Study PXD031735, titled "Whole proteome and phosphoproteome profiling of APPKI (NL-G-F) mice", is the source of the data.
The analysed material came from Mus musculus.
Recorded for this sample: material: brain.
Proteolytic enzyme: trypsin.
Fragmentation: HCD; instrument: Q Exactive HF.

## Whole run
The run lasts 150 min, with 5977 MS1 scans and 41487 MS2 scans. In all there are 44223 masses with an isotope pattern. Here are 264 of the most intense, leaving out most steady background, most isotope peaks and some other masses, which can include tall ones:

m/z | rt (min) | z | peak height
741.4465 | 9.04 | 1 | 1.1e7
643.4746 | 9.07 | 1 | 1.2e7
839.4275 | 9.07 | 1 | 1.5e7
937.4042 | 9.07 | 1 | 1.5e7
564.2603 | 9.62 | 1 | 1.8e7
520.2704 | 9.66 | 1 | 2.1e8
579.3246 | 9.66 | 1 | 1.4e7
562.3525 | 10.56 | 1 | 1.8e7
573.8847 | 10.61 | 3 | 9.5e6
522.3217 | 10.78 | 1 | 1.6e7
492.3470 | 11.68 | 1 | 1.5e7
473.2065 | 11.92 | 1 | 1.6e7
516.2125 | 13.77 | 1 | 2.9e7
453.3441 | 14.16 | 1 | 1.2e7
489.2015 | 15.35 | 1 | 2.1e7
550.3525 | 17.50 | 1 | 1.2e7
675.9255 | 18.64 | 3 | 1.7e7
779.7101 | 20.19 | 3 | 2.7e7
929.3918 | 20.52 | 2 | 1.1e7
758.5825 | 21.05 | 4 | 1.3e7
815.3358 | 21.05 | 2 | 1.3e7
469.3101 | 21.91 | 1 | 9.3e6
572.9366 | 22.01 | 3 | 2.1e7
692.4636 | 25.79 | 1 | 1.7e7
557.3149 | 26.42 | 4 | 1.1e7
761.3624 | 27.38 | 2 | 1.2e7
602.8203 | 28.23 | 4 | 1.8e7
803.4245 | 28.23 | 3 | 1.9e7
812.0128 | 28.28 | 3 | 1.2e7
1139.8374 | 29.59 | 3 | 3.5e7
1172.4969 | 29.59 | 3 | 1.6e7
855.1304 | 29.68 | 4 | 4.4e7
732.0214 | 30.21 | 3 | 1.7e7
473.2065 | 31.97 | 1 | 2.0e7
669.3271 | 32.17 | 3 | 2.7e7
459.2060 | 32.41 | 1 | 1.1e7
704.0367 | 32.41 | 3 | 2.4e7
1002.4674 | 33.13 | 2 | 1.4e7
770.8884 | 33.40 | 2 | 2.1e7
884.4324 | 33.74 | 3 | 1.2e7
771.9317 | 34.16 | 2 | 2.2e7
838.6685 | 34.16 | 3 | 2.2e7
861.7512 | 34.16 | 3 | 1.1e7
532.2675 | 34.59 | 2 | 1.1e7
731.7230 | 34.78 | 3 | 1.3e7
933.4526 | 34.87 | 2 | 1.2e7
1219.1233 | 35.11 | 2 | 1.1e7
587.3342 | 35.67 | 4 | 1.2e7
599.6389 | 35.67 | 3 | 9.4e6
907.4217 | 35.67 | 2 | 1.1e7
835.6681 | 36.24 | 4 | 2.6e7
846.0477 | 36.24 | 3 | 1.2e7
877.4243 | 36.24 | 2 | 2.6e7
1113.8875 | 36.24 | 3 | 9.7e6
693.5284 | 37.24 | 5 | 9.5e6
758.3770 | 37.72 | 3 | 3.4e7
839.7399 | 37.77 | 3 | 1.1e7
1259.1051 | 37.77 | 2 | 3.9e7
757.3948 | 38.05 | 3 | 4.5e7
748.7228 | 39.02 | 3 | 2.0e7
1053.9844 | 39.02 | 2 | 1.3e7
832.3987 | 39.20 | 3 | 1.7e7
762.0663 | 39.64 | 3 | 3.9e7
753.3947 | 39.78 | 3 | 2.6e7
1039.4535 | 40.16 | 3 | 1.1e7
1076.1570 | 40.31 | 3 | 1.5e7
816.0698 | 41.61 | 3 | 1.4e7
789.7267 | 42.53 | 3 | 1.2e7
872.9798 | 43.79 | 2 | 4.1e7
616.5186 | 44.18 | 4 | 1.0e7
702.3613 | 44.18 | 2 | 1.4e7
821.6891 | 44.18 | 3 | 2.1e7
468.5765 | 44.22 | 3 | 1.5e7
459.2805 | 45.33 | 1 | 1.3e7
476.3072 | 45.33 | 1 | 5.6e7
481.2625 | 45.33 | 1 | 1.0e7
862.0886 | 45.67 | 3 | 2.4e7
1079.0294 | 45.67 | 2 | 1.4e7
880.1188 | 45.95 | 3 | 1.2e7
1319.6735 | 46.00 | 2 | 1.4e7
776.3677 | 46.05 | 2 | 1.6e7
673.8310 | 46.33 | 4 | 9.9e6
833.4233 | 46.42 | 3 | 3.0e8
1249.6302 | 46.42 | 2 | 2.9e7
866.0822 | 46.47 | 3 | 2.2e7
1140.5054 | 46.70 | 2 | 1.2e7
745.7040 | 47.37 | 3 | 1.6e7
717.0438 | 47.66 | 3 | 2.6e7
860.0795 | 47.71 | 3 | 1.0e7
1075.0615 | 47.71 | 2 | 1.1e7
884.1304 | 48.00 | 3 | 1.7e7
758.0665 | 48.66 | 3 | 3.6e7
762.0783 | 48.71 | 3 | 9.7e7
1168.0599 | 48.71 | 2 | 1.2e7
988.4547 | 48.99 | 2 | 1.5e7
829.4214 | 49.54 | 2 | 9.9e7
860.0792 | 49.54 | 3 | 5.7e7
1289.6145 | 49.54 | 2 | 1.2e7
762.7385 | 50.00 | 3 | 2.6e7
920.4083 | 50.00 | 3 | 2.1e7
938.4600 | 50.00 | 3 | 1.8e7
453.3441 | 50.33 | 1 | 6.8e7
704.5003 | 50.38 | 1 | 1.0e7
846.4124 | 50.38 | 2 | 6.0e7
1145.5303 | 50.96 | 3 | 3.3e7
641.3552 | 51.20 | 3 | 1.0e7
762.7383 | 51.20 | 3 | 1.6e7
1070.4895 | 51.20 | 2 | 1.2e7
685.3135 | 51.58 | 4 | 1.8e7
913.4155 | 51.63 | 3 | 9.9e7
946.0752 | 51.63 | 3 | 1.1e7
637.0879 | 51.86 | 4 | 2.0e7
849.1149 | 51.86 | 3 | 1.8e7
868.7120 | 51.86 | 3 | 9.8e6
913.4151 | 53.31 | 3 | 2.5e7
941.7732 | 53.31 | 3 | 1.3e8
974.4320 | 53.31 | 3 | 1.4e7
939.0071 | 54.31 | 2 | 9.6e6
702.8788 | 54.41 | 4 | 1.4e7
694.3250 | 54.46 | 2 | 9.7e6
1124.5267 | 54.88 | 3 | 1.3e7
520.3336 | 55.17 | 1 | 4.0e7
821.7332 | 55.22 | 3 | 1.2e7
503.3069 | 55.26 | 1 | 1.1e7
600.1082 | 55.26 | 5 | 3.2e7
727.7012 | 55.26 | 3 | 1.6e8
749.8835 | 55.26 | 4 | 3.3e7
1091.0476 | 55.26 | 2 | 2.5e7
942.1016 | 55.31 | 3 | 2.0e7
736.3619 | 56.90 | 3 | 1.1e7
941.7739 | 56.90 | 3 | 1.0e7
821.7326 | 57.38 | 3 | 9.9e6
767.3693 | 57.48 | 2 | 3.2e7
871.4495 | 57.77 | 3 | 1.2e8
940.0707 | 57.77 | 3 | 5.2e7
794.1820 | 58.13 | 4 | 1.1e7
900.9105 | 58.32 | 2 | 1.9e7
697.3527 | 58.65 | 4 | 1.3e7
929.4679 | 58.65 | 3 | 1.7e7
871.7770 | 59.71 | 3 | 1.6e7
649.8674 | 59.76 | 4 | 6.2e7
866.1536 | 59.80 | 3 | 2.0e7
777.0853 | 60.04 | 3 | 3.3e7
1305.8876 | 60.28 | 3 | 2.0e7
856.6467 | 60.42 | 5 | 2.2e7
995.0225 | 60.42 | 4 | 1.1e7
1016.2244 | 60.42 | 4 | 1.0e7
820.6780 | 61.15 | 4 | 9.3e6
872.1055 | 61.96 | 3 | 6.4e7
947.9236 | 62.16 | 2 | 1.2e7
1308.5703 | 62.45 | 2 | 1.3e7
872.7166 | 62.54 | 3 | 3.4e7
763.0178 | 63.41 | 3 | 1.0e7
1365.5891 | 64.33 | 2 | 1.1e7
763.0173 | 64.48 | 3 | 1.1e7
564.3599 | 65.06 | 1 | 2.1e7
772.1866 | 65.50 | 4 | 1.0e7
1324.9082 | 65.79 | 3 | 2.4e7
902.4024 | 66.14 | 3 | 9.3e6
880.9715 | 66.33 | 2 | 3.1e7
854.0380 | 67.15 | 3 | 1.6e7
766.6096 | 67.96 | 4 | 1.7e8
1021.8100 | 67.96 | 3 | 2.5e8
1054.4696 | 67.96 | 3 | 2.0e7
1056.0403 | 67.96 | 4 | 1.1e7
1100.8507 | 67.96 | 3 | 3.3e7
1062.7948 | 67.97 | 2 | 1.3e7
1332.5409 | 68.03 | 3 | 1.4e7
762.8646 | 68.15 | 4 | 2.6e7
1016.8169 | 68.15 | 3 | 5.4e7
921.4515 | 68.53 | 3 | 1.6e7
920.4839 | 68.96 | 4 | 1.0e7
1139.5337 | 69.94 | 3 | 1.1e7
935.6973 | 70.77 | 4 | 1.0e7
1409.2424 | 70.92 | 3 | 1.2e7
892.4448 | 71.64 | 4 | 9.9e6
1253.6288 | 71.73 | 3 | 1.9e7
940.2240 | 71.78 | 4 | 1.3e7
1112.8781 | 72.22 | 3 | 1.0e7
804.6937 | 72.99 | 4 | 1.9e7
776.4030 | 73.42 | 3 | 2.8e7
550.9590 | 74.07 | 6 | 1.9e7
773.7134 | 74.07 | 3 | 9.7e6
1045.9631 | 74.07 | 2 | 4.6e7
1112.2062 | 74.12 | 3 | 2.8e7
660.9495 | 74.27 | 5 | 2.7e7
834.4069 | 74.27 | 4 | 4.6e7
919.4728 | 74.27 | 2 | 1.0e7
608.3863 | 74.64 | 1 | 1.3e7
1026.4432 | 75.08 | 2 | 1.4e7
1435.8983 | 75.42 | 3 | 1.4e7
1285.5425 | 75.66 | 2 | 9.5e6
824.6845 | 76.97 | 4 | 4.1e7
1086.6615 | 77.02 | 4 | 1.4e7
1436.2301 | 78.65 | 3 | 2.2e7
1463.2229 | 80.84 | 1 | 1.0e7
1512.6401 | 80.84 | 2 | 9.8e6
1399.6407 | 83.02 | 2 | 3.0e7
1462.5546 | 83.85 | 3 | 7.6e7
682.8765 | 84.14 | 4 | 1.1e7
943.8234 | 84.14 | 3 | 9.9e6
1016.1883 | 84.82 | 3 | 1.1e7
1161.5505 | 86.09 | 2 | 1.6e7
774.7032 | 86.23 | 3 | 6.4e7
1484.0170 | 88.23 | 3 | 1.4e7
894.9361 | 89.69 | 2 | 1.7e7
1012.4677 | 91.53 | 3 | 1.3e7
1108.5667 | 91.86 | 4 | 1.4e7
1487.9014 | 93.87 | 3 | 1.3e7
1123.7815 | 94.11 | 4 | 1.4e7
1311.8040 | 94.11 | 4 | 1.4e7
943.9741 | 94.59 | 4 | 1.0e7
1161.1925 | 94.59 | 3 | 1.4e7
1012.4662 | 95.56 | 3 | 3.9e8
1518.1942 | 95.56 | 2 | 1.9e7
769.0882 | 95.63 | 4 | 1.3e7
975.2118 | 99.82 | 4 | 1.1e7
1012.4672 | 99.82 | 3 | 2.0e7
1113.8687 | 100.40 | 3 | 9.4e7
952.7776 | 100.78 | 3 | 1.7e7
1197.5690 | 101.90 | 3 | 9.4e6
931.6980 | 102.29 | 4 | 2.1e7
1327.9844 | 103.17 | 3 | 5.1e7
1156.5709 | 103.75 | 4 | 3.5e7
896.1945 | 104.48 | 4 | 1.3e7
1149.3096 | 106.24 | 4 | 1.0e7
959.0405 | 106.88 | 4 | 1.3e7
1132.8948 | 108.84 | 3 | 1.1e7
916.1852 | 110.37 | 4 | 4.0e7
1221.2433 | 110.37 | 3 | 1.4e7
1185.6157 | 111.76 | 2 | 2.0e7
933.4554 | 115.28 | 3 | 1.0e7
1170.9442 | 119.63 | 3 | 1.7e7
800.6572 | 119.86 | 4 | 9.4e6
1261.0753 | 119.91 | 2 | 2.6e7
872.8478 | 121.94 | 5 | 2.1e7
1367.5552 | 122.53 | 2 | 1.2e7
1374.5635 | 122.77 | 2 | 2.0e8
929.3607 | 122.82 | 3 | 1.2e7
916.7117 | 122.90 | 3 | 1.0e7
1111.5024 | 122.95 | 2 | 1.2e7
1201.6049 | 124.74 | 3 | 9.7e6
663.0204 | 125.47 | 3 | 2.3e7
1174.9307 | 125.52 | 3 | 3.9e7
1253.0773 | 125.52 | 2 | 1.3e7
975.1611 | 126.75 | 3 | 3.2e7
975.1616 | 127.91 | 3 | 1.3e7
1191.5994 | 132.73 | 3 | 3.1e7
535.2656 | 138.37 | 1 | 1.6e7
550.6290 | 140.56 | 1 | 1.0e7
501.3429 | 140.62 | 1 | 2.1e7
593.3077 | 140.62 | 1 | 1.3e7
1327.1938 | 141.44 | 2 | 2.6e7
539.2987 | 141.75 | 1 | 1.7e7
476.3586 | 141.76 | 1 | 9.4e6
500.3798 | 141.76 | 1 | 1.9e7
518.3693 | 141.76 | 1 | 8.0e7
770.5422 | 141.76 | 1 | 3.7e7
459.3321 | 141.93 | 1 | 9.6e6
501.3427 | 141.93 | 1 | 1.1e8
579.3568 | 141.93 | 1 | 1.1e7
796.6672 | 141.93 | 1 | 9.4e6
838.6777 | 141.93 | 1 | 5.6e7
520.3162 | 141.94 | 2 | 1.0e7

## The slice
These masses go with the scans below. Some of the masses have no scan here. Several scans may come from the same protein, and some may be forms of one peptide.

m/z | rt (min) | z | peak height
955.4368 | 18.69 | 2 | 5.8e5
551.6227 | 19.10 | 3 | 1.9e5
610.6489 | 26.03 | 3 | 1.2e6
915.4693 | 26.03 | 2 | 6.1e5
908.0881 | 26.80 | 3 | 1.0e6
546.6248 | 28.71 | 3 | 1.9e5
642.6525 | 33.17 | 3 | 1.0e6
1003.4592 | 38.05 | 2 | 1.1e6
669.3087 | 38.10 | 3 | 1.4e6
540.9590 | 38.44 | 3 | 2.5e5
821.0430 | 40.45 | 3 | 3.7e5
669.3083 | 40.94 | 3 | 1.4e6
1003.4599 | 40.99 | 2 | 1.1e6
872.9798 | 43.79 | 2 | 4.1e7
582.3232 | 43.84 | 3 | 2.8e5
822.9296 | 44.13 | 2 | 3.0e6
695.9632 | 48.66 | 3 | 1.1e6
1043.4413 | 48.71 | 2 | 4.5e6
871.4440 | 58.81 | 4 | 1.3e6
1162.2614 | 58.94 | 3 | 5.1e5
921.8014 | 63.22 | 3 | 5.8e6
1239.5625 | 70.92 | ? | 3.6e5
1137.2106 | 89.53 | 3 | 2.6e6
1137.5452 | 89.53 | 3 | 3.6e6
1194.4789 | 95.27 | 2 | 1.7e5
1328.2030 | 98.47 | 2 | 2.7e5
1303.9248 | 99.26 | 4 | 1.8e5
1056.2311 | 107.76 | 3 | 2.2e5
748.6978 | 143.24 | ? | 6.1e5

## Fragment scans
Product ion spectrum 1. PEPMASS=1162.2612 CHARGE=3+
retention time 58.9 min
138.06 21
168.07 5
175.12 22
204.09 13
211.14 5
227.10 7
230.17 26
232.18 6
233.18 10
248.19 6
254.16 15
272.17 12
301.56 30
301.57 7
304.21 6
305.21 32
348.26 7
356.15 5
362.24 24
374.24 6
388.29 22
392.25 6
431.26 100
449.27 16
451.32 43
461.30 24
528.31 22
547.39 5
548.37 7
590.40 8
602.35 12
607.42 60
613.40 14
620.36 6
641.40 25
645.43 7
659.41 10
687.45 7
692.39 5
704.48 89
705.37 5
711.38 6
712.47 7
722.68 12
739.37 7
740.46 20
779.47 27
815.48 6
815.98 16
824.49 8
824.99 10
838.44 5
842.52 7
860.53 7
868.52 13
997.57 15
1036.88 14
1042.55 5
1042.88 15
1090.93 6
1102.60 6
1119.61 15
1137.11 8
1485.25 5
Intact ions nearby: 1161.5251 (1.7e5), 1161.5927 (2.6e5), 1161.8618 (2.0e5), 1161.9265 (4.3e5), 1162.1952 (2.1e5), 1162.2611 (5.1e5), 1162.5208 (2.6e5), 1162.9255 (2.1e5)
Peak identities: y1 +K[TMTpro] 451.32, y2 +R 607.42, y2 2+ 304.21, y3 +P 704.48, b1 +[TMTpro]-G 362.24, b4 +S[Phospho]PI 739.37, b5 +V 838.44, y2-NH3 590.40, y3-NH3 687.45, y5-H3PO4 860.53, y9-H3PO4 2+ 824.49, b2-H3PO4 431.26, b3-H3PO4 528.31, b4-H3PO4 641.40, b5-H3PO4 740.46, b6-H3PO4 868.52, b7-H3PO4 997.57, a4 711.38, internal-PI 211.14, internal-EP 227.10, internal-PR 254.16, internal-EPE 356.15, internal-EPK[TMTpro] 659.41, whole tag 305.21, y9-H3PO4 2+ M+1 824.99
Assignment: [TMTpro]-GS[Phospho]PIVQEPEEASEPK[TMTpro]EESS[Phospho]PRK[TMTpro] with an M+2 precursor - 75%
Protein: Ankyrin-2 (Ank2, Q8C8R3), if the peptide is right

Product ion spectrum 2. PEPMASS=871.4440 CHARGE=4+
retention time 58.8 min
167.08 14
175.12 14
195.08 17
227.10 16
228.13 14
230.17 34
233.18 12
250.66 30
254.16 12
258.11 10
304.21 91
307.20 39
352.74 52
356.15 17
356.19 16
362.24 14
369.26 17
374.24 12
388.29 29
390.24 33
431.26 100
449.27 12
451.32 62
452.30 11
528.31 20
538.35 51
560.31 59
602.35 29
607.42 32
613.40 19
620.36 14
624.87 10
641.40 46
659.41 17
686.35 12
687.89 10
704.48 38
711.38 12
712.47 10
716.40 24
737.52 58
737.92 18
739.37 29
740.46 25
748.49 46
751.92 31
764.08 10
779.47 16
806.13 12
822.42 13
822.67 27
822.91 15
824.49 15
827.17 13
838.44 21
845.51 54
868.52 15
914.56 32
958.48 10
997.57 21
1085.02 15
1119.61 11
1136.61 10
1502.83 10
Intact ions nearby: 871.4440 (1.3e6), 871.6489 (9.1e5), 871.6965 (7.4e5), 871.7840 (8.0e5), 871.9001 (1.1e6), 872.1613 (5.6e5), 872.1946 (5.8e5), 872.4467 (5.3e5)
Peak identities: y1 +K[TMTpro] 451.32, y2 +R 607.42, y2 2+ 304.21, y3 +P 704.48, y3 2+ 352.74, b1 +[TMTpro]-G 362.24, b4 +S[Phospho]PI 739.37, b5 +V 838.44, y9-H3PO4 2+ 824.49, b2-H3PO4 431.26, b3-H3PO4 528.31, b4-H3PO4 641.40, b5-H3PO4 740.46, b6-H3PO4 868.52, b7-H3PO4 997.57, a4 711.38, internal-EPE 356.15, internal-EPK[TMTpro] 659.41
Assignment: [TMTpro]-GS[Phospho]PIVQEPEEASEPK[TMTpro]EESS[Phospho]PRK[TMTpro] - 85%
Protein: Ankyrin-2 (Ank2, Q8C8R3)

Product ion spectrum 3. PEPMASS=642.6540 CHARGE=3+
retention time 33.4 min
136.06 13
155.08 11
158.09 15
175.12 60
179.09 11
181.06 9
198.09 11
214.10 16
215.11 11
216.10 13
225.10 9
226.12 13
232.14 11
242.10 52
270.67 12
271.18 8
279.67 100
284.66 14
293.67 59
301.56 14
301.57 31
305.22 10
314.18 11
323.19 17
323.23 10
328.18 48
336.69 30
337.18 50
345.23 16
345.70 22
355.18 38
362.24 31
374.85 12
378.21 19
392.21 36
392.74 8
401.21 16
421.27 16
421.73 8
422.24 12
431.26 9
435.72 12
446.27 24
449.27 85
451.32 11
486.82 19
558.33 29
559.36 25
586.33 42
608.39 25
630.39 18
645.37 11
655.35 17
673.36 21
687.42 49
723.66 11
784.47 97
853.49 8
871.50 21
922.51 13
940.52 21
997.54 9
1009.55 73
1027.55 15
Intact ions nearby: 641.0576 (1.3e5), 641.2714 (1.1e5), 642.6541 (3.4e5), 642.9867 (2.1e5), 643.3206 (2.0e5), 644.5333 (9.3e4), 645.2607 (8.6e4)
Peak identities: y1 +R 175.12, y2 +G 232.14, y3 +L 345.23, y4 +T 446.27, y5 +L 559.36, y6 +A 630.39, y7 +G 687.42, y8 +P 784.47, y8 2+ 392.74, y9 +S 871.50, b1 +[TMTpro]-G 362.24, b2 +S 449.27, b3 +H 586.33, b3 2+ 293.67, b4 +S 673.36, b4 2+ 337.18, b5 2+ +Q 401.21, y1-NH3 158.09, y2-NH3 215.11, y5-H2O 2+ 271.18, y9-H2O 853.49, y10-H3PO4 940.52, y11-H3PO4 1027.55, b2-H2O 431.26, b3-H2O 2+ 284.66, b4-H2O 655.35, b4-H2O 2+ 328.18, b5-H2O 2+ 392.21, b6-H2O 2+ 435.72, a2 421.27, a3 558.33, a4 645.37, internal-PG 155.08, internal-SQ-H2O 198.09, internal-SQ 216.10, internal-SH 225.10, internal-PGA 226.12, whole tag 305.22
Assignment: [TMTpro]-GSHSQSS[Phospho]SPGALTLGR - 45%; [TMTpro]-GSHSQS[Phospho]SSPGALTLGR - 35%; [TMTpro]-GSHSQSSS[Phospho]PGALTLGR - 15%
Protein: Synapsin-1 (Syn1, O88935)

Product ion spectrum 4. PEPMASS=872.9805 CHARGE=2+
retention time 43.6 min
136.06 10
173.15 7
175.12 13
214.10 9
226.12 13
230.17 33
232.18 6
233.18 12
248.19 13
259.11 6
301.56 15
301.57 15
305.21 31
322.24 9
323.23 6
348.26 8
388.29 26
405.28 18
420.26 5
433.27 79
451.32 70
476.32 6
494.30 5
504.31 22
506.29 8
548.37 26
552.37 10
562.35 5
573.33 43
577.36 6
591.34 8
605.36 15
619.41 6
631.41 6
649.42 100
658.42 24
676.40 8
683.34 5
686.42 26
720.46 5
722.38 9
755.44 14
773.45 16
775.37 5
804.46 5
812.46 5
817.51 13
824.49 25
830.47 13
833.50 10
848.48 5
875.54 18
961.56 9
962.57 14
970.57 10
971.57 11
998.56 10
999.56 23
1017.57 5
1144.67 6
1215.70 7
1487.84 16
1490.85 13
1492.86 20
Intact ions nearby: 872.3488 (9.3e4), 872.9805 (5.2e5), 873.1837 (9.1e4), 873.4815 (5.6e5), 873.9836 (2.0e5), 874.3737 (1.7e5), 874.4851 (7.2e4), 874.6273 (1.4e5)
Peak identities: y1 +K[TMTpro] 451.32, y2 +T 552.37, y3 +P 649.42, y4 +A 720.46, y5 +P 817.51, y7 +SG 961.56, b1 +[TMTpro]-Q 433.27, b2 +A 504.31, y3-H2O 631.41, b3-H3PO4 573.33, b4-H3PO4 686.42, b5-H3PO4 773.45, b6-H3PO4 830.47, b8-H3PO4 998.56, a1 405.28, a2 476.32, internal-GPA 226.12, whole tag 305.21
Assignment: [TMTpro]-QAS[Phospho]ISGPAPTK[TMTpro] - 95%; [TMTpro]-QASIS[Phospho]GPAPTK[TMTpro] - 5%
Protein: Synapsin-1 (Syn1, O88935)

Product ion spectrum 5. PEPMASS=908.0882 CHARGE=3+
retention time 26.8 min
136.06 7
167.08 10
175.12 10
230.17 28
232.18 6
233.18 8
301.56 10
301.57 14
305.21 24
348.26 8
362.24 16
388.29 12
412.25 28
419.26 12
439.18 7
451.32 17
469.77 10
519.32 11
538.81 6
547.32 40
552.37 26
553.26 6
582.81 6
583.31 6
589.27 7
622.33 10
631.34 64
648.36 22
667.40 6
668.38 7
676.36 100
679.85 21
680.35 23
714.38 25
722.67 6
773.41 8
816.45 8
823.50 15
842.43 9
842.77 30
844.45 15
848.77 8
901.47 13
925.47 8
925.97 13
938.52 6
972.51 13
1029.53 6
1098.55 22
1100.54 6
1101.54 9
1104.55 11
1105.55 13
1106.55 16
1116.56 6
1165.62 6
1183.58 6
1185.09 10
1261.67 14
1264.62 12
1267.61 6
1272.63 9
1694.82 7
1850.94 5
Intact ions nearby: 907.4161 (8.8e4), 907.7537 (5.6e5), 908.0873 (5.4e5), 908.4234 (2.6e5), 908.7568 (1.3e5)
Peak identities: y1 +K[TMTpro] 451.32, b1 +[TMTpro]-G 362.24, b2 +G 419.26, b3 +Q 547.32, b4 +E 676.36, b5 +P 773.41, b6 +A 844.45, b7 +G 901.47, b8 +A 972.51, b9 +G 1029.53, b10 +S 1116.56, y8-H3PO4 2+ 622.33, b10-H2O 1098.55, a3 519.32, a4 648.36, a6 816.45, internal-PPED 439.18, whole tag 305.21
Assignment: [TMTpro]-GGQEPAGAGSPS[Phospho]PPEDRN[Deamidated]T[Phospho]K[TMTpro] with an M+1 precursor - 60%; [TMTpro]-GGQEPAGAGS[Phospho]PS[Phospho]PPEDRNTK[TMTpro] with an M+2 precursor - 25%
Protein: Protocadherin 1 (Pcdh1, F7BJK1)

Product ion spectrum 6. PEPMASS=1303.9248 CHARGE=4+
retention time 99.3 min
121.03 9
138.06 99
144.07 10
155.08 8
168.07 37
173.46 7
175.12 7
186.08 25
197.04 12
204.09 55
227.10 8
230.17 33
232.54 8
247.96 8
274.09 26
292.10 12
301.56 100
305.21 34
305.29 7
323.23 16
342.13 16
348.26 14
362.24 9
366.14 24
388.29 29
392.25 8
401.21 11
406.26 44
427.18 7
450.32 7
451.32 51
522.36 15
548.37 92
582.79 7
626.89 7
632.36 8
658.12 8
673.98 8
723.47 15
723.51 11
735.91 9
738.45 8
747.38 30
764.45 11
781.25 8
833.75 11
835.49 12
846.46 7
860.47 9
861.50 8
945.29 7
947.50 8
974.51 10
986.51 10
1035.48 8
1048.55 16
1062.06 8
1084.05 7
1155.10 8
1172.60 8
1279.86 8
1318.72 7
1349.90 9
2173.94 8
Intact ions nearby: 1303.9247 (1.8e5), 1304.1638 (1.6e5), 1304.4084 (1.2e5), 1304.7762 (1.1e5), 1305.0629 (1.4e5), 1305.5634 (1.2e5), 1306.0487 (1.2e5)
Peak identities: y1 +K[TMTpro] 451.32, y2 +P 548.37, y4 +SE 764.45, y5 +A 835.49, b1 +[TMTpro]-T 406.26, b3 +PE 632.36, b4 +D 747.38, b5 +I 860.47, b6 +S 947.50, b7 +T 1048.55, internal-PED 342.13, internal-PEEA 427.18, whole tag 305.21
Assignment: [TMTpro]-TPEDISTPPEGTK[TMTpro]PC[Carbamidomethyl]LQTPVTSERGS[Phospho]PIVQEPEEASEPK[TMTpro] with an M+2 precursor - 35%; [TMTpro]-TPEDISTPPEGTK[TMTpro]PC[Carbamidomethyl]LQT[Phospho]PVTSERGSPIVQEPEEASEPK[TMTpro] with an M+2 precursor - 30%; [TMTpro]-TPEDISTPPEGTK[TMTpro]PC[Carbamidomethyl]LQTPVTS[Phospho]ERGSPIVQEPEEASEPK[TMTpro] with an M+2 precursor - 10%; [TMTpro]-TPEDISTPPEGT[Phospho]K[TMTpro]PC[Carbamidomethyl]LQTPVTSERGSPIVQEPEEASEPK[TMTpro] with an M+2 precursor - 5%
Protein: Ankyrin-2 (Ank2, Q8C8R3), if the peptide is right

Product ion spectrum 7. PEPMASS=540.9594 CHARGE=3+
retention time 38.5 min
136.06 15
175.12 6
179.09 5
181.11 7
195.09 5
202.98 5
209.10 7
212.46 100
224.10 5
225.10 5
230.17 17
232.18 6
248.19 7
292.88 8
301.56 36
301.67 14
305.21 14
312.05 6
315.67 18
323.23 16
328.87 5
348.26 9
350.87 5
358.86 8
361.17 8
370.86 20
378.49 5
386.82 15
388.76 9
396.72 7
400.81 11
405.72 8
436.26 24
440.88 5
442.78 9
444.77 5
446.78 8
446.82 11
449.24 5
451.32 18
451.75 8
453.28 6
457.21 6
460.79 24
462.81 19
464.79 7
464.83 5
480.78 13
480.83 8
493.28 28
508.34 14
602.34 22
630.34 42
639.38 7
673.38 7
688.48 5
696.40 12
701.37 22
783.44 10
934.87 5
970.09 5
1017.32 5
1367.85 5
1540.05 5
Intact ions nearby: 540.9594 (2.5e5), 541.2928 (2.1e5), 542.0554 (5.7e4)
Peak identities: y1 +K[TMTpro] 451.32, y2 +G 508.34, y3 +M 639.38, y4 +G 696.40, y5 +S 783.44, b1 +[TMTpro]-M 436.26, b2 +G 493.28, b3 +H 630.34, b3 2+ 315.67, b4 +A 701.37, y6-H2O 2+ 451.75, a3 602.34, a4 673.38, whole tag 305.21
Assignment: [TMTpro]-MGHAHSGMGK[TMTpro] - 99%
Protein: Synapsin-1 (Syn1, O88935)

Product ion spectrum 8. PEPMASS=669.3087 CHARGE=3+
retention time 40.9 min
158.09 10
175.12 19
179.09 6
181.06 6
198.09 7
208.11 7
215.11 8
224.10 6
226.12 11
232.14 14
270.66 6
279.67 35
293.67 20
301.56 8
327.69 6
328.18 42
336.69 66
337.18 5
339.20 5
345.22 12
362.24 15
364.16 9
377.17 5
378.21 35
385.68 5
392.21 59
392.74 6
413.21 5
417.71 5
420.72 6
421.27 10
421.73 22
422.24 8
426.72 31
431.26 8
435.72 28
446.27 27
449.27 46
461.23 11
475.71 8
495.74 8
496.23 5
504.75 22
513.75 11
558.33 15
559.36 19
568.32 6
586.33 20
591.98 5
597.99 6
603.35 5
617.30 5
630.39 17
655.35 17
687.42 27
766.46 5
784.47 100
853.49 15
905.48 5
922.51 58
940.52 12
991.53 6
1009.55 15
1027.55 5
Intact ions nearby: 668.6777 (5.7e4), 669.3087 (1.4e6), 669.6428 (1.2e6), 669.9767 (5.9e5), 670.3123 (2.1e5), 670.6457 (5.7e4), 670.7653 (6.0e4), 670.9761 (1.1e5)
Peak identities: y1 +R 175.12, y2 +G 232.14, y3 +L 345.22, y4 +T 446.27, y5 +L 559.36, y6 +A 630.39, y7 +G 687.42, y8 +P 784.47, y8 2+ 392.74, b1 +[TMTpro]-G 362.24, b2 +S 449.27, b3 +H 586.33, b3 2+ 293.67, b4 2+ +S[Phospho] 377.17, y1-NH3 158.09, y2-NH3 215.11, y8-H2O 766.46, y9-H3PO4 853.49, y10-H3PO4 940.52, y11-H3PO4 1027.55, b2-H2O 431.26, b3-H2O 568.32, b4-H3PO4 655.35, b4-H3PO4 2+ 328.18, b5-H3PO4 2+ 392.21, b6-H3PO4 2+ 435.72, b6-H2O 2+ 475.71, a2 421.27, a3 558.33, internal-PGA 226.12, internal-PGAL 339.20
Assignment: [TMTpro]-GSHS[Phospho]QSSS[Phospho]PGALTLGR - 95%
Protein: Synapsin-1 (Syn1, O88935)

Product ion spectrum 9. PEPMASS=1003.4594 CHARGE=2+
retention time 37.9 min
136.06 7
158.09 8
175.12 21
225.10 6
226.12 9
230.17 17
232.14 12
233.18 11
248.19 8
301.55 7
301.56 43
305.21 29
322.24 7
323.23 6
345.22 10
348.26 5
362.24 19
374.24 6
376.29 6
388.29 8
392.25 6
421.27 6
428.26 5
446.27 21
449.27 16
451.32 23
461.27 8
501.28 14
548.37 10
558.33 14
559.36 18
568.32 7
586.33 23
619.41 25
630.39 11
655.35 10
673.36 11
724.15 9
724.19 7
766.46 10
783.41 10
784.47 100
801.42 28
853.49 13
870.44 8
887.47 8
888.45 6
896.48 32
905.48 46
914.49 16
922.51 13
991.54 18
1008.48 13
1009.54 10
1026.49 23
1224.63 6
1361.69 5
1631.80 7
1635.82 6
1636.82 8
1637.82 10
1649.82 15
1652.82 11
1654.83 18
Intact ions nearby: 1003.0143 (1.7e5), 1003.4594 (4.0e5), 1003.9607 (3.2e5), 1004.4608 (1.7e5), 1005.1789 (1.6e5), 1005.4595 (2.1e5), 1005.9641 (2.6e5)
Same neutral mass as scan 8, in a different charge state, but 3 min earlier. A modification may sit on another residue here, which would move the fragments between the two sites. Recurring here: that scan's b3, y1, y2, y3, y4, y5, y6 and y8.
Peak identities: y1 +R 175.12, y2 +G 232.14, y3 +L 345.22, y4 +T 446.27, y5 +L 559.36, y6 +A 630.39, y8 +PG 784.47, b1 +[TMTpro]-G 362.24, b2 +S 449.27, b3 +H 586.33, b4 +S 673.36, b5 +Q 801.42, b6 +S 888.45, y1-NH3 158.09, y4-H2O 428.26, y8-H2O 766.46, y9-H3PO4 853.49, b3-H2O 568.32, b4-H2O 655.35, b5-H2O 783.41, b6-H2O 870.44, a2 421.27, a3 558.33, internal-SH 225.10, internal-PGA 226.12, whole tag 305.21
Assignment: [TMTpro]-GSHSQSS[Phospho]S[Phospho]PGALTLGR - 95%
Protein: Synapsin-1 (Syn1, O88935)

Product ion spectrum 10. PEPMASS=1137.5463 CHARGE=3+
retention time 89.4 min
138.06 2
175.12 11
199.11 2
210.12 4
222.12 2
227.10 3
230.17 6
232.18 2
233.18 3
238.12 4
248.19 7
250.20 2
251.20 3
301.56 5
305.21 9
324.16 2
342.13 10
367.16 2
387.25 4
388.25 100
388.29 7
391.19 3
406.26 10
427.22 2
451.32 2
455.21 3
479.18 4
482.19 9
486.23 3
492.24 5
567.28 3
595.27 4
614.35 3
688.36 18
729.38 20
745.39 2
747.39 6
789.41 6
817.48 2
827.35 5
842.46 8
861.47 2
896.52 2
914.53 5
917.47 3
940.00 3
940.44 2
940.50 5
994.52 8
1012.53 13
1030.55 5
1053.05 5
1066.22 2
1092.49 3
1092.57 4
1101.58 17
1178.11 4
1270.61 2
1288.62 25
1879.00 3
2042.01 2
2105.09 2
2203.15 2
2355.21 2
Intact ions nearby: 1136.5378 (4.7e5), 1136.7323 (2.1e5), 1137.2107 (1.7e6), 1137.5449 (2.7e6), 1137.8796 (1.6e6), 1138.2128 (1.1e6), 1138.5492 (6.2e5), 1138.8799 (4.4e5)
Peak identities: y1 +R 175.12, y3 +SE 391.19, y4 +T 492.24, y6 +PV 688.36, y7 +T 789.41, y8 +Q 917.47, y9 +L 1030.55, b1 +[TMTpro]-T[Phospho] 486.23, b4 +PED 827.35, b5 +I 940.44, y11-NH3 1270.61, y17-NH3 2+ 1092.57, b3-H3PO4 614.35, b4-H3PO4 729.38, b5-H3PO4 842.46, internal-PPE 324.16, internal-PED 342.13, internal-PEDI 455.21, internal-PEGTK[TMTpro] 817.48, internal-PPEGTK[TMTpro] 914.53, whole tag 305.21
Assignment: [TMTpro]-T[Phospho]PEDIST[Phospho]PPEGTK[TMTpro]PC[Carbamidomethyl]LQTPVTSER with an M+2 precursor - 50%; [TMTpro]-TPEDIS[Phospho]T[Phospho]PPEGTK[TMTpro]PC[Carbamidomethyl]LQ[Deamidated]TPVTSER with an M+1 precursor - 20%; [TMTpro]-T[Phospho]PEDIS[Phospho]TPPEGTK[TMTpro]PC[Carbamidomethyl]LQTPVTSER with an M+2 precursor - 15%; [TMTpro]-T[Phospho]PEDISTPPEGT[Phospho]K[TMTpro]PC[Carbamidomethyl]LQTPVTSER with an M+2 precursor - 5%
Protein: Ankyrin-2 (Ank2, Q8C8R3)

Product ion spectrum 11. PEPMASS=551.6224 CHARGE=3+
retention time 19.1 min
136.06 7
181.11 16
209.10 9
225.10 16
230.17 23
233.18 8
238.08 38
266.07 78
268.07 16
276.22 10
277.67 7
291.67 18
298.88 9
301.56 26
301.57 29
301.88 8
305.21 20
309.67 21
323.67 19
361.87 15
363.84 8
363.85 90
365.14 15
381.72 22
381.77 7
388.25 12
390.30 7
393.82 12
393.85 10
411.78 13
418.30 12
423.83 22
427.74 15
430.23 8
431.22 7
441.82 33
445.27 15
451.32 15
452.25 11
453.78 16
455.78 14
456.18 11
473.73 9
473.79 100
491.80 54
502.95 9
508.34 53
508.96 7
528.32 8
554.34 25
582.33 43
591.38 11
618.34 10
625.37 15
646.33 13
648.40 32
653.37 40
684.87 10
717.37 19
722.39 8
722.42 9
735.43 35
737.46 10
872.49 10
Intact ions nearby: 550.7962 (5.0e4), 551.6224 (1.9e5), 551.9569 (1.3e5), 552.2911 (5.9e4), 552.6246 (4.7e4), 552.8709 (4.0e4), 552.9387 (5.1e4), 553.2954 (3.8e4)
Peak identities: y1 +K[TMTpro] 451.32, y2 +G 508.34, b1 +[TMTpro]-M[Oxidation] 452.25, b3 +GH 646.33, b3 2+ 323.67, b4 +A 717.37, y3-CH4SO 591.38, y4-CH4SO 648.40, y5-CH4SO 735.43, y6-CH4SO 872.49, b2-CH4SO 445.27, b3-CH4SO 582.33, b4-CH4SO 653.37, a3 618.34, whole tag 305.21
Assignment: [TMTpro]-M[Oxidation]GHAHSGM[Oxidation]GK[TMTpro] - 90%
Protein: Synapsin-1 (Syn1, O88935)

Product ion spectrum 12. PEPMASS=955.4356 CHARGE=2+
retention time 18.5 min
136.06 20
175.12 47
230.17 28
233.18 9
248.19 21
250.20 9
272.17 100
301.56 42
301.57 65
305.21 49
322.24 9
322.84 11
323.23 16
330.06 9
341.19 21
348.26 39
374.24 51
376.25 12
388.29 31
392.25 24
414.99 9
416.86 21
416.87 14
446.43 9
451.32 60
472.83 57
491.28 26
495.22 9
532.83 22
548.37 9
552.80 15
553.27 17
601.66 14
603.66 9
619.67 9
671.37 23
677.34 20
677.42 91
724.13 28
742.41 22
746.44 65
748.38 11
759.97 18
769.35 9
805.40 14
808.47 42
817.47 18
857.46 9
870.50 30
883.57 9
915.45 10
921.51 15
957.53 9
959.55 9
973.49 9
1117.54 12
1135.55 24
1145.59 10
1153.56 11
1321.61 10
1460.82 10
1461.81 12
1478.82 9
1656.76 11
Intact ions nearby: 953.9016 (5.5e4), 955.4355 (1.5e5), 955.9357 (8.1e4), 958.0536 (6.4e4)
Peak identities: y1 +R 175.12, y2 +P 272.17, b1 +[TMTpro]-A 376.25, b2 +D 491.28, b4 +AD 677.34, b5 +A 748.38, b6 +G 805.40, b8 +PA 973.49, y3-H3PO4 341.19, y5-H3PO4 553.27, y13-H3PO4 1135.55, y15-H3PO4 1321.61, a1 348.26, whole tag 305.21
Assignment: [TMTpro]-ADADAGPAGGTAPDS[Phospho]PR - 99%
Protein: Cytohesin-2 (Cyth2, A0A991EQU8)

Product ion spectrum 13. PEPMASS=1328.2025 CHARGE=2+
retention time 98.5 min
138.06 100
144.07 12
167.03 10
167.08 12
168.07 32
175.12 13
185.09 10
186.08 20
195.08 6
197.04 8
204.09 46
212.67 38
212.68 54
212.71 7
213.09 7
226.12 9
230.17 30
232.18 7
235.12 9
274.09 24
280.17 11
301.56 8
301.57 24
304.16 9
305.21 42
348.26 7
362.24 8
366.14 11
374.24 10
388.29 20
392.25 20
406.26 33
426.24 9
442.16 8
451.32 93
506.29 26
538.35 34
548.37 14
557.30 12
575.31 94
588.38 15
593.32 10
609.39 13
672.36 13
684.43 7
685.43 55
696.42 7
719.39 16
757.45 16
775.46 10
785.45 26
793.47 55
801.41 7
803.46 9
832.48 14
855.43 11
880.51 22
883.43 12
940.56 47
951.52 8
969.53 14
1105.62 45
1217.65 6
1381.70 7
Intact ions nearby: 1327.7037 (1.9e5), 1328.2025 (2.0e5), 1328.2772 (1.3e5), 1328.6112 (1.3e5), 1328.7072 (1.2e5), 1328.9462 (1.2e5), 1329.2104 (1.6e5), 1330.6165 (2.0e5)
Peak identities: y1 +K[TMTpro] 451.32, y2 +S 538.35, y3 +A 609.39, y4 +S 696.42, y5 +P 793.47, y6 +S 880.51, y8 +PQ 1105.62, b1 +[TMTpro]-S 392.25, b2 +N 506.29, b5 +S[Phospho]PL 883.43, y5-H2O 775.46, b3-H3PO4 575.31, b4-H3PO4 672.36, b5-H3PO4 785.45, b7-H3PO4 969.53, a5 855.43, internal-PSIQ 426.24, whole tag 305.21
Assignment: [TMTpro]-SNS[Phospho]PLPSIQLQPQSPSASK[TMTpro] with an M+1 precursor - 70%; [TMTpro]-SNSPLPS[Phospho]IQLQ[Deamidated]PQSPSASK[TMTpro] - 15%; [TMTpro]-SNSPLPS[Phospho]IQLQPQSPSASK[TMTpro] with an M+1 precursor - 10%; [TMTpro]-SNSPLPS[Phospho]IQ[Deamidated]LQPQSPSASK[TMTpro] - 5%
Protein: Protocadherin 1 (Pcdh1, F7BJK1)

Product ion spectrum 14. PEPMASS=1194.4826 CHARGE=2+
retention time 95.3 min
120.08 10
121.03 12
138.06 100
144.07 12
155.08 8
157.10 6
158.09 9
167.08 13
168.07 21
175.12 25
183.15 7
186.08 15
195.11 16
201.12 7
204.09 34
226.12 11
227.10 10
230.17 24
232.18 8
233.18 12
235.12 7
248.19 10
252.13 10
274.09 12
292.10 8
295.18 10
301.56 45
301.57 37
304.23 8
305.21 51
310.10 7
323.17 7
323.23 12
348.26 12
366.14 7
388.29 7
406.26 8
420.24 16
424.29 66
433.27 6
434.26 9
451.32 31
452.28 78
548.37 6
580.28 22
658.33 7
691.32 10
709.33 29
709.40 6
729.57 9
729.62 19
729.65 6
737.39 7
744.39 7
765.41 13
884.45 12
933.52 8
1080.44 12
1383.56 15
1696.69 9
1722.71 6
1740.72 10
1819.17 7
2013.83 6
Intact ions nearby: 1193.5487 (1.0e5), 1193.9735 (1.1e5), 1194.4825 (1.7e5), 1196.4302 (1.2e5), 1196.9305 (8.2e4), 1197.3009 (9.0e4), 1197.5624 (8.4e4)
Peak identities: y1 +R 175.12, y5 580.28, y6 +E 709.33, b1 +[TMTpro]-F 452.28, b4 +PTD 765.41, y1-NH3 158.09, y6-H2O 691.32, a1 424.29, imm(F) 120.08, whole tag 305.21
Assignment: [TMTpro]-FPTDY[Phospho]AS[Phospho]TSEDEFGSNR with an M+1 precursor - 30%; [TMTpro]-FPTDY[Phospho]AST[Phospho]SEDEFGSNR with an M+1 precursor - 15%; [TMTpro]-FPTDY[Phospho]ASTS[Phospho]EDEFGSNR with an M+1 precursor - 15%; [TMTpro]-FPTDYAS[Phospho]T[Phospho]SEDEFGSNR with an M+1 precursor - 5%
Protein: Centrosomal protein of 170 kDa (Cep170, Q6A065), if the peptide is right

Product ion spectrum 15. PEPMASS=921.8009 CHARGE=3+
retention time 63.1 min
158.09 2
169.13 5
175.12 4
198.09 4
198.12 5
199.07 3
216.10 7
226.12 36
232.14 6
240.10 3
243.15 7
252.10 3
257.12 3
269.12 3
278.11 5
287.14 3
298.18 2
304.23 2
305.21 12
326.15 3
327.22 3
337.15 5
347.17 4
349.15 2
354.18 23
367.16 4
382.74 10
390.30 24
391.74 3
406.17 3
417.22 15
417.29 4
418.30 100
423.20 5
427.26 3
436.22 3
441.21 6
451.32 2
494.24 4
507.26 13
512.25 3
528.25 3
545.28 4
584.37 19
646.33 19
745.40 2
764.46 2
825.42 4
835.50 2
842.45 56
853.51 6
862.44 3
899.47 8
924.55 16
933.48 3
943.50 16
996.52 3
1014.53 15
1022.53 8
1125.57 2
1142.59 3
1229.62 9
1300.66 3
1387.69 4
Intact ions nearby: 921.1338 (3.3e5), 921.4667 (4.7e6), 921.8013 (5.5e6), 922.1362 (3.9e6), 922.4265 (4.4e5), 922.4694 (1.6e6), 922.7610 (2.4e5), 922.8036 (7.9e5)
Peak identities: y1 +R 175.12, y2 +G 232.14, y4 +GQ 417.22, y5 +Q 545.28, y6 +T 646.33, y7 +V 745.40, y8 +P 842.45, y9 +T 943.50, y10 +A 1014.53, y11 +Q 1142.59, y12 +S 1229.62, y13 +A 1300.66, y14 +S 1387.69, b1 +[TMTpro]-L 418.30, b7 1022.53, y1-NH3 158.09, y5-NH3 528.25, y8-NH3 825.42, y10-H2O 996.52, y11-NH3 1125.57, b3-H3PO4 584.37, b5-H2O 862.44, b6-H3PO4 853.51, b6-H2O 933.48, b7-H3PO4 924.55, a1 390.30, internal-QS-H2O 198.09, internal-PQ-CO 198.12, internal-QS 216.10, internal-PQ 226.12, internal-QQ 257.12, internal-QSA-H2O 269.12, internal-QSA 287.14, internal-TPV 298.18, internal-PQQ 354.18, internal-PQQS 441.21, internal-PQQSA 512.25, whole tag 305.21
Assignment: [TMTpro]-LPS[Phospho]PTAAPQQSASQATPVTQGQGR with an M+1 precursor - 99%
Protein: Synapsin-1 (Syn1, O88935)

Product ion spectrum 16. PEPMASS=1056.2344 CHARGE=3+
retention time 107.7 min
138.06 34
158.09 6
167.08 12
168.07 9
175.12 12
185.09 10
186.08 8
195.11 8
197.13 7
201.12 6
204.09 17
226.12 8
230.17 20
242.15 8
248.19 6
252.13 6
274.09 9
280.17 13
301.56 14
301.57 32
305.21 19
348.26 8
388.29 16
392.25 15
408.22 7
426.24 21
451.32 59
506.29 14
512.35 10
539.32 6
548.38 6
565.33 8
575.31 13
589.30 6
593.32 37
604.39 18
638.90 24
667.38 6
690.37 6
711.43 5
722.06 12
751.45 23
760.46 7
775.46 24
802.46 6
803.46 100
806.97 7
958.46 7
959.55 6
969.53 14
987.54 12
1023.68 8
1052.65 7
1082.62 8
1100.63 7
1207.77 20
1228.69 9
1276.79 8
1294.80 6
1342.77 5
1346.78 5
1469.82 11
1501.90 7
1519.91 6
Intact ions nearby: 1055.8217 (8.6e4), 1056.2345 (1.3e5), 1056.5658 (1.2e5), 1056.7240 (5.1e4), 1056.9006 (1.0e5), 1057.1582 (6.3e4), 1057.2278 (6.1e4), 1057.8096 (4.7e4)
Peak identities: y1 +K[TMTpro] 451.32, b1 +[TMTpro]-S 392.25, b2 +N 506.29, b3 +S 593.32, b4 +P 690.37, b5 +L 803.46, b7 +PS 987.54, b8 +I 1100.63, b9 +Q 1228.69, b11 +LQ 1469.82, y4-H3PO4 1023.68, y4-H3PO4 2+ 512.35, y6-H3PO4 1207.77, y6-H3PO4 2+ 604.39, b3-H2O 575.31, b7-H2O 969.53, b8-H2O 1082.62, a3 565.33, a5 775.46, a7 959.55, internal-SP-H2O 167.08, internal-SP 185.09, internal-SI 201.12, internal-QP 226.12, internal-IQ 242.15, internal-PSIQ 426.24, internal-PSIQL 539.32, internal-PSIQLQ 667.38, whole tag 305.21
Assignment: [TMTpro]-SNSPLPSIQLQPQS[Phospho]PSAS[Phospho]K[TMTpro]K[TMTpro] - 85%; [TMTpro]-SNSPLPSIQLQPQS[Phospho]PS[Phospho]ASK[TMTpro]K[TMTpro] - 10%
Protein: Protocadherin 1 (Pcdh1, F7BJK1)

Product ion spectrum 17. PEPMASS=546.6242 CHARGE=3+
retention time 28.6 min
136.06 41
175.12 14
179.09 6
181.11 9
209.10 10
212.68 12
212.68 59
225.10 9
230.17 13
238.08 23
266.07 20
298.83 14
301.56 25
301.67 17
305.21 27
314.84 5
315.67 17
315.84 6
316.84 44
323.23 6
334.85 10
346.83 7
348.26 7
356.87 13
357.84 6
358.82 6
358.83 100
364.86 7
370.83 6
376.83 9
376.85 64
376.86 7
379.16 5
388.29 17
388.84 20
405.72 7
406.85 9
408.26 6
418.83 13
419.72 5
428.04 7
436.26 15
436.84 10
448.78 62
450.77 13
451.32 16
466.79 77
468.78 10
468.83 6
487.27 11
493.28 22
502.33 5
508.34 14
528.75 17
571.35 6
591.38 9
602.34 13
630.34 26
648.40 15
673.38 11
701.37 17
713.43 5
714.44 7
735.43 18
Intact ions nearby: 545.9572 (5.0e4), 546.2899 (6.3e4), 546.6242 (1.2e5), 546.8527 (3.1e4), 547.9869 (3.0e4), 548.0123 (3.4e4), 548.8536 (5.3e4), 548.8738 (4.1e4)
Peak identities: y1 +K[TMTpro] 451.32, y2 +G 508.34, b1 +[TMTpro]-M 436.26, b2 +G 493.28, b3 +H 630.34, b3 2+ 315.67, b4 +A 701.37, b5 2+ +H 419.72, y3-CH4SO 591.38, y4-CH4SO 648.40, y5-CH4SO 735.43, a1 408.26, a3 602.34, a4 673.38, whole tag 305.21
Assignment: [TMTpro]-MGHAHSGM[Oxidation]GK[TMTpro] with an M+1 precursor - 85%
Protein: Synapsin-1 (Syn1, O88935)

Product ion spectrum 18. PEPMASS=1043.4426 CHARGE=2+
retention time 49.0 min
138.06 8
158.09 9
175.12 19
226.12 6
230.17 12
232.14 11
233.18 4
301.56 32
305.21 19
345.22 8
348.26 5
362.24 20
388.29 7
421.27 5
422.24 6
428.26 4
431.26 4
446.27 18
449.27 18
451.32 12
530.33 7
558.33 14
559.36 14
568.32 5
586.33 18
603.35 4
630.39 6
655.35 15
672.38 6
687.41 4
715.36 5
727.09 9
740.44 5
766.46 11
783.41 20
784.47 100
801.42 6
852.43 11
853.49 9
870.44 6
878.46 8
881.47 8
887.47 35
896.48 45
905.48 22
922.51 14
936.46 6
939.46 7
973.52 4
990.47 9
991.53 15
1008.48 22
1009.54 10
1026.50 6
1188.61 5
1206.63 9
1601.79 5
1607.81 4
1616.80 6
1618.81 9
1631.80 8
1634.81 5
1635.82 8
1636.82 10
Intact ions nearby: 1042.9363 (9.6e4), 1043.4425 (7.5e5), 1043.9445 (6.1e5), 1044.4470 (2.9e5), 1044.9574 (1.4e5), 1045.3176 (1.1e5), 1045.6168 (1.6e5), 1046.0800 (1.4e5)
Against scan 8, the neutral mass is about 79.97 Da heavier. The peaks in common include that scan's y1, y2, y3, y4, y5, y6, y7 and y8.
Peak identities: y1 +R 175.12, y2 +G 232.14, y3 +L 345.22, y4 +T 446.27, y5 +L 559.36, y6 +A 630.39, y7 +G 687.41, y8 +P 784.47, b1 +[TMTpro]-G 362.24, b2 +S 449.27, b3 +H 586.33, b5 +SQ 801.42, y1-NH3 158.09, y4-H2O 428.26, y8-H2O 766.46, y9-H3PO4 853.49, b2-H2O 431.26, b3-H2O 568.32, b4-H2O 655.35, b5-H2O 783.41, b6-H3PO4 870.44, a2 421.27, a3 558.33, internal-PGA 226.12, whole tag 305.21
Assignment: [TMTpro]-GSHSQS[Phospho]S[Phospho]S[Phospho]PGALTLGR - 85%; [TMTpro]-GSHS[Phospho]QSS[Phospho]S[Phospho]PGALTLGR - 10%
Protein: Synapsin-1 (Syn1, O88935)

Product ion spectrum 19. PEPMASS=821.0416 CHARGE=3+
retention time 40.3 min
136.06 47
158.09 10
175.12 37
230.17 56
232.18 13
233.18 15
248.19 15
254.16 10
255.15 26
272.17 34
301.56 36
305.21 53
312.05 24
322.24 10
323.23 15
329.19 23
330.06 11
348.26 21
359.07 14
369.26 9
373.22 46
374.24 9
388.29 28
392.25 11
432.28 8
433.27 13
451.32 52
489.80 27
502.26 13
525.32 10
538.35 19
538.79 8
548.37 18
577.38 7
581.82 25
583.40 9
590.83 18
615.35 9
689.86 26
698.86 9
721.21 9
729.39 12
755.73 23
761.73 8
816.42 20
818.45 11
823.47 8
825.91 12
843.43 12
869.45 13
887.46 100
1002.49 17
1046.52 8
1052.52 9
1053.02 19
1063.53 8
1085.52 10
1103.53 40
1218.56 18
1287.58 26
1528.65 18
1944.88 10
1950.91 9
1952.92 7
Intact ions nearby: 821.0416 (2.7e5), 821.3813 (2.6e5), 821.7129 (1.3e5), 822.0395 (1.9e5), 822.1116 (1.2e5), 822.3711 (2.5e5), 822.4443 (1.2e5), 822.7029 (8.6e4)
Peak identities: y1 +R 175.12, y2 +P 272.17, y3 +T 373.22, y4 +E 502.26, y5 +L 615.35, y6 +N 729.39, y7 +S 816.42, y8 +A 887.46, y9 +D 1002.49, y10 +T 1103.53, y11 +D 1218.56, b1 2+ +[TMTpro]-K[TMTpro] 369.26, b4 2+ +GS[Phospho]D 538.79, y1-NH3 158.09, y2-H2O 254.16, y2-NH3 255.15, y8-H2O 869.45, y10-H2O 1085.52, y12-H3PO4 1287.58, b3-H3PO4 2+ 432.28, b4-H3PO4 2+ 489.80, whole tag 305.21
Assignment: [TMTpro]-K[TMTpro]GS[Phospho]DS[Phospho]DTDASNLETPR - 90%; [TMTpro]-K[TMTpro]GS[Phospho]DSDT[Phospho]DASNLETPR - 10%
Protein: Transcription factor Sp9 (Sp9, Q64HY3)

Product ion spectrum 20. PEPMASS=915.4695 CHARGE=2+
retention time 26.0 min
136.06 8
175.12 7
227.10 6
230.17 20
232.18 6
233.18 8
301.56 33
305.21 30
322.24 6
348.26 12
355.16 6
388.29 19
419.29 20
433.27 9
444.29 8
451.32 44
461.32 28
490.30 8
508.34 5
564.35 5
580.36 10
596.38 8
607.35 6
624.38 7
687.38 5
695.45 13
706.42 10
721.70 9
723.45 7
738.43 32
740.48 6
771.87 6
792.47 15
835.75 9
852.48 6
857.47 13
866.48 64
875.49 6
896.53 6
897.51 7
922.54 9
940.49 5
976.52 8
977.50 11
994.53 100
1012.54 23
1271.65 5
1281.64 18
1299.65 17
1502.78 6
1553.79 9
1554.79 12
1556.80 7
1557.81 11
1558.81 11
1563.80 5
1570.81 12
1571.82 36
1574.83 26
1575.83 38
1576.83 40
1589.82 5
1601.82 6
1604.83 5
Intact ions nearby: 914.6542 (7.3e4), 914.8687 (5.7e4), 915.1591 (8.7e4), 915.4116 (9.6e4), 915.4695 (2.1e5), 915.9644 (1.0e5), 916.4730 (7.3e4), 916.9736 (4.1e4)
Peak identities: y1 +K[TMTpro] 451.32, y2 +E 580.36, y4 +GT 738.43, y6 +SD 940.49, b1 +[TMTpro]-R 461.32, b2 +Y 624.38, b3 +V 723.45, y9-H3PO4 1271.65, b2-NH3 607.35, b3-NH3 706.42, b4-H3PO4 792.47, b6-H3PO4 994.53, b9-H3PO4 1281.64, a2 596.38, a3 695.45, precursor-H3PO4 2+ 866.48, whole tag 305.21
Assignment: [TMTpro]-RYVS[Phospho]SDGTEK[TMTpro] - 90%
Protein: Ankyrin-2 (Ank2, Q8C8R3)

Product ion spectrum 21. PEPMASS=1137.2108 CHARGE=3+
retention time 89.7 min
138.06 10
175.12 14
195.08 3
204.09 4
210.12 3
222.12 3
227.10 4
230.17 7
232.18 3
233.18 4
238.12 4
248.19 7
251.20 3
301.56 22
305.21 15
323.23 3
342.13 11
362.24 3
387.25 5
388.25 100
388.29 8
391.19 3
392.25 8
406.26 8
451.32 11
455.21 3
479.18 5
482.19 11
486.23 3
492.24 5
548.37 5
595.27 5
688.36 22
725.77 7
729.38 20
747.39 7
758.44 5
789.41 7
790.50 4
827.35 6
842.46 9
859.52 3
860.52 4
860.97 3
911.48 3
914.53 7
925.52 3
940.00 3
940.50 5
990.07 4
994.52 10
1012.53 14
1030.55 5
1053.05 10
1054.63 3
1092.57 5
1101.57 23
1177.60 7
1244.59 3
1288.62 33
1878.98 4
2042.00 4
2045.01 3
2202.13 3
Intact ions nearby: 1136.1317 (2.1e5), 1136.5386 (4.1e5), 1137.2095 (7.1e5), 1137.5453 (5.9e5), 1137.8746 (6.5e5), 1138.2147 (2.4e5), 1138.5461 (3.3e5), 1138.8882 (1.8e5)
Peak identities: y1 +R 175.12, y3 +SE 391.19, y4 +T 492.24, y6 +PV 688.36, y7 +T 789.41, y11 1288.62, y12 2+ +K[TMTpro] 860.97, y13 2+ +T 911.48, y14 +G 1878.98, y14 2+ 940.00, y16 2+ +PE 1053.05, y17 +P 2202.13, y17 2+ 1101.57, b1 +[TMTpro]-T[Phospho] 486.23, b4 +PED 827.35, y17-H2O 2+ 1092.57, b4-H3PO4 729.38, b5-H3PO4 842.46, internal-PED 342.13, internal-PEDI 455.21, internal-PPEGTK[TMTpro] 914.53, whole tag 305.21, y14 2+ M+1 940.50
Assignment: [TMTpro]-T[Phospho]PEDIS[Phospho]TPPEGTK[TMTpro]PC[Carbamidomethyl]LQ[Deamidated]TPVTSER - 90%
Protein: Ankyrin-2 (Ank2, Q8C8R3)

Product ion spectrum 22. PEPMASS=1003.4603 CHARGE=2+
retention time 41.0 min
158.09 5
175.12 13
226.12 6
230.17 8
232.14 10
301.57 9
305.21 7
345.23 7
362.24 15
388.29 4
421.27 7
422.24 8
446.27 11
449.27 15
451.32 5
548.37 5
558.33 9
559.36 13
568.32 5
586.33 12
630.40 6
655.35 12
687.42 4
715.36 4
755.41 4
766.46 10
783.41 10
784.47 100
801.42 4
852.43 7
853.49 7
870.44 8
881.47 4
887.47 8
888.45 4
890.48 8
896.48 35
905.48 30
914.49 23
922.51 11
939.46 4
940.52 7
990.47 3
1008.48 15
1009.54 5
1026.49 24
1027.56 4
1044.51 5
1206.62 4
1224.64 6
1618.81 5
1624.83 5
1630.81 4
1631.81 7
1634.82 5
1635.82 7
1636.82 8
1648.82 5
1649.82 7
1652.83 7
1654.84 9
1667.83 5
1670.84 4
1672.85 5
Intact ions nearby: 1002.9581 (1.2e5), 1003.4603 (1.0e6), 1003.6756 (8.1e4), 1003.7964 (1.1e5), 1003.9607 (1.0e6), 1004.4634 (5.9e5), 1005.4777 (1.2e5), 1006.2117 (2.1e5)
Same neutral mass as scan 8, at another charge and at about the same time. Recurring here: that scan's y1, y2, y3, y4, y5, y6, y7 and y8.
Peak identities: y1 +R 175.12, y2 +G 232.14, y3 +L 345.23, y4 +T 446.27, y5 +L 559.36, y6 +A 630.40, y7 +G 687.42, y8 +P 784.47, b1 +[TMTpro]-G 362.24, b2 +S 449.27, b3 +H 586.33, y1-NH3 158.09, y8-H2O 766.46, y9-H3PO4 853.49, y10-H3PO4 940.52, y11-H3PO4 1027.56, b3-H2O 568.32, b4-H3PO4 655.35, b5-H3PO4 783.41, b6-H3PO4 870.44, a2 421.27, a3 558.33, internal-PGA 226.12, whole tag 305.21
Assignment: [TMTpro]-GSHS[Phospho]QSSS[Phospho]PGALTLGR - 75%; [TMTpro]-GSHSQS[Phospho]SS[Phospho]PGALTLGR - 15%; [TMTpro]-GSHSQSS[Phospho]S[Phospho]PGALTLGR - 5%
Protein: Synapsin-1 (Syn1, O88935)

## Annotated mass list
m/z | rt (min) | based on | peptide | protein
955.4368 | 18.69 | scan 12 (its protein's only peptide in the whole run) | [TMTpro]-ADADAGPAGGTAPDS[Phospho]PR | Cyth2 (rests on one peptide)
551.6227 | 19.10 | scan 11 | [TMTpro]-M[Oxidation]GHAHSGM[Oxidation]GK[TMTpro] | Syn1
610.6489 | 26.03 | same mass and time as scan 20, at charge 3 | [TMTpro]-RYVS[Phospho]SDGTEK[TMTpro] | Ank2
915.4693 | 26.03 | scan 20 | [TMTpro]-RYVS[Phospho]SDGTEK[TMTpro] | Ank2
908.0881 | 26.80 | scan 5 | [TMTpro]-GGQEPAGAGSPS[Phospho]PPEDRN[Deamidated]T[Phospho]K[TMTpro] with an M+1 precursor (modification uncertain) | Pcdh1
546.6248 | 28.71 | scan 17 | [TMTpro]-MGHAHSGM[Oxidation]GK[TMTpro] with an M+1 precursor | Syn1
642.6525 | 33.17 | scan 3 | [TMTpro]-GSHSQSS[Phospho]SPGALTLGR (site uncertain) | Syn1
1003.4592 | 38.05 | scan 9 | [TMTpro]-GSHSQSS[Phospho]S[Phospho]PGALTLGR | Syn1
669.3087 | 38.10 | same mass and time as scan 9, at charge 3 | [TMTpro]-GSHSQSS[Phospho]S[Phospho]PGALTLGR | Syn1
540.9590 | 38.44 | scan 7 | [TMTpro]-MGHAHSGMGK[TMTpro] | Syn1
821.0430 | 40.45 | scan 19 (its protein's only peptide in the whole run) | [TMTpro]-K[TMTpro]GS[Phospho]DS[Phospho]DTDASNLETPR (site uncertain) | Sp9 (rests on one peptide)
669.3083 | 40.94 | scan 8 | [TMTpro]-GSHS[Phospho]QSSS[Phospho]PGALTLGR | Syn1
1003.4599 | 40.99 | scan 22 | [TMTpro]-GSHS[Phospho]QSSS[Phospho]PGALTLGR (site uncertain) | Syn1
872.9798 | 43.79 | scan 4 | [TMTpro]-QAS[Phospho]ISGPAPTK[TMTpro] (site uncertain) | Syn1
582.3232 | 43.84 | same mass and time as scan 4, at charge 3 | [TMTpro]-QAS[Phospho]ISGPAPTK[TMTpro] (site uncertain) | Syn1
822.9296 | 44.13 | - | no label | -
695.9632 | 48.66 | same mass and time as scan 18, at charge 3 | [TMTpro]-GSHSQS[Phospho]S[Phospho]S[Phospho]PGALTLGR (site uncertain) | Syn1
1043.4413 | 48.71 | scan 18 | [TMTpro]-GSHSQS[Phospho]S[Phospho]S[Phospho]PGALTLGR (site uncertain) | Syn1
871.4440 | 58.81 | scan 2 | [TMTpro]-GS[Phospho]PIVQEPEEASEPK[TMTpro]EESS[Phospho]PRK[TMTpro] | Ank2
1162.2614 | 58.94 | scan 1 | [TMTpro]-GS[Phospho]PIVQEPEEASEPK[TMTpro]EESS[Phospho]PRK[TMTpro] with an M+2 precursor (uncertain) | Ank2, if the peptide is right
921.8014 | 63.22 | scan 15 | [TMTpro]-LPS[Phospho]PTAAPQQSASQATPVTQGQGR with an M+1 precursor | Syn1
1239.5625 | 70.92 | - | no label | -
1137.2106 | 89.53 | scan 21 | [TMTpro]-T[Phospho]PEDIS[Phospho]TPPEGTK[TMTpro]PC[Carbamidomethyl]LQ[Deamidated]TPVTSER | Ank2
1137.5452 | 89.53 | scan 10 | [TMTpro]-T[Phospho]PEDIST[Phospho]PPEGTK[TMTpro]PC[Carbamidomethyl]LQTPVTSER with an M+2 precursor (modification uncertain) | Ank2
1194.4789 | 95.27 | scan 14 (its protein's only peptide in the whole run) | [TMTpro]-FPTDY[Phospho]AS[Phospho]TSEDEFGSNR with an M+1 precursor (only a guess) | Cep170, if the peptide is right (rests on one peptide)
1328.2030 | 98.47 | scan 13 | [TMTpro]-SNS[Phospho]PLPSIQLQPQSPSASK[TMTpro] with an M+1 precursor (modification uncertain) | Pcdh1
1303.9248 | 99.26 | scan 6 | [TMTpro]-TPEDISTPPEGTK[TMTpro]PC[Carbamidomethyl]LQTPVTSERGS[Phospho]PIVQEPEEASEPK[TMTpro] with an M+2 precursor (only a guess) | Ank2, if the peptide is right
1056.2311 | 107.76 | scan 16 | [TMTpro]-SNSPLPSIQLQPQS[Phospho]PSAS[Phospho]K[TMTpro]K[TMTpro] (site uncertain) | Pcdh1
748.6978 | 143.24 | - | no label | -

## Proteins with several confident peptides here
- Scans 2, 10, 20 and 21: 3 peptides of Ankyrin-2 (Ank2, Q8C8R3). These scans cover residues 3739-3784 and 3847-3856 of its 3898 residues. Scans 1 and 6 may belong here too.
- Scans 3, 4, 7, 8, 9, 11, 15, 17, 18 and 22: 4 peptides of Synapsin-1 (Syn1, O88935). These scans cover residues 270-279, 431-446, 508-531 and 566-576 of its 706 residues.
- Scans 5, 13 and 16: 3 peptides of Protocadherin 1 (Pcdh1, F7BJK1). These scans cover residues 810-829 and 1001-1020 of its 1077 residues.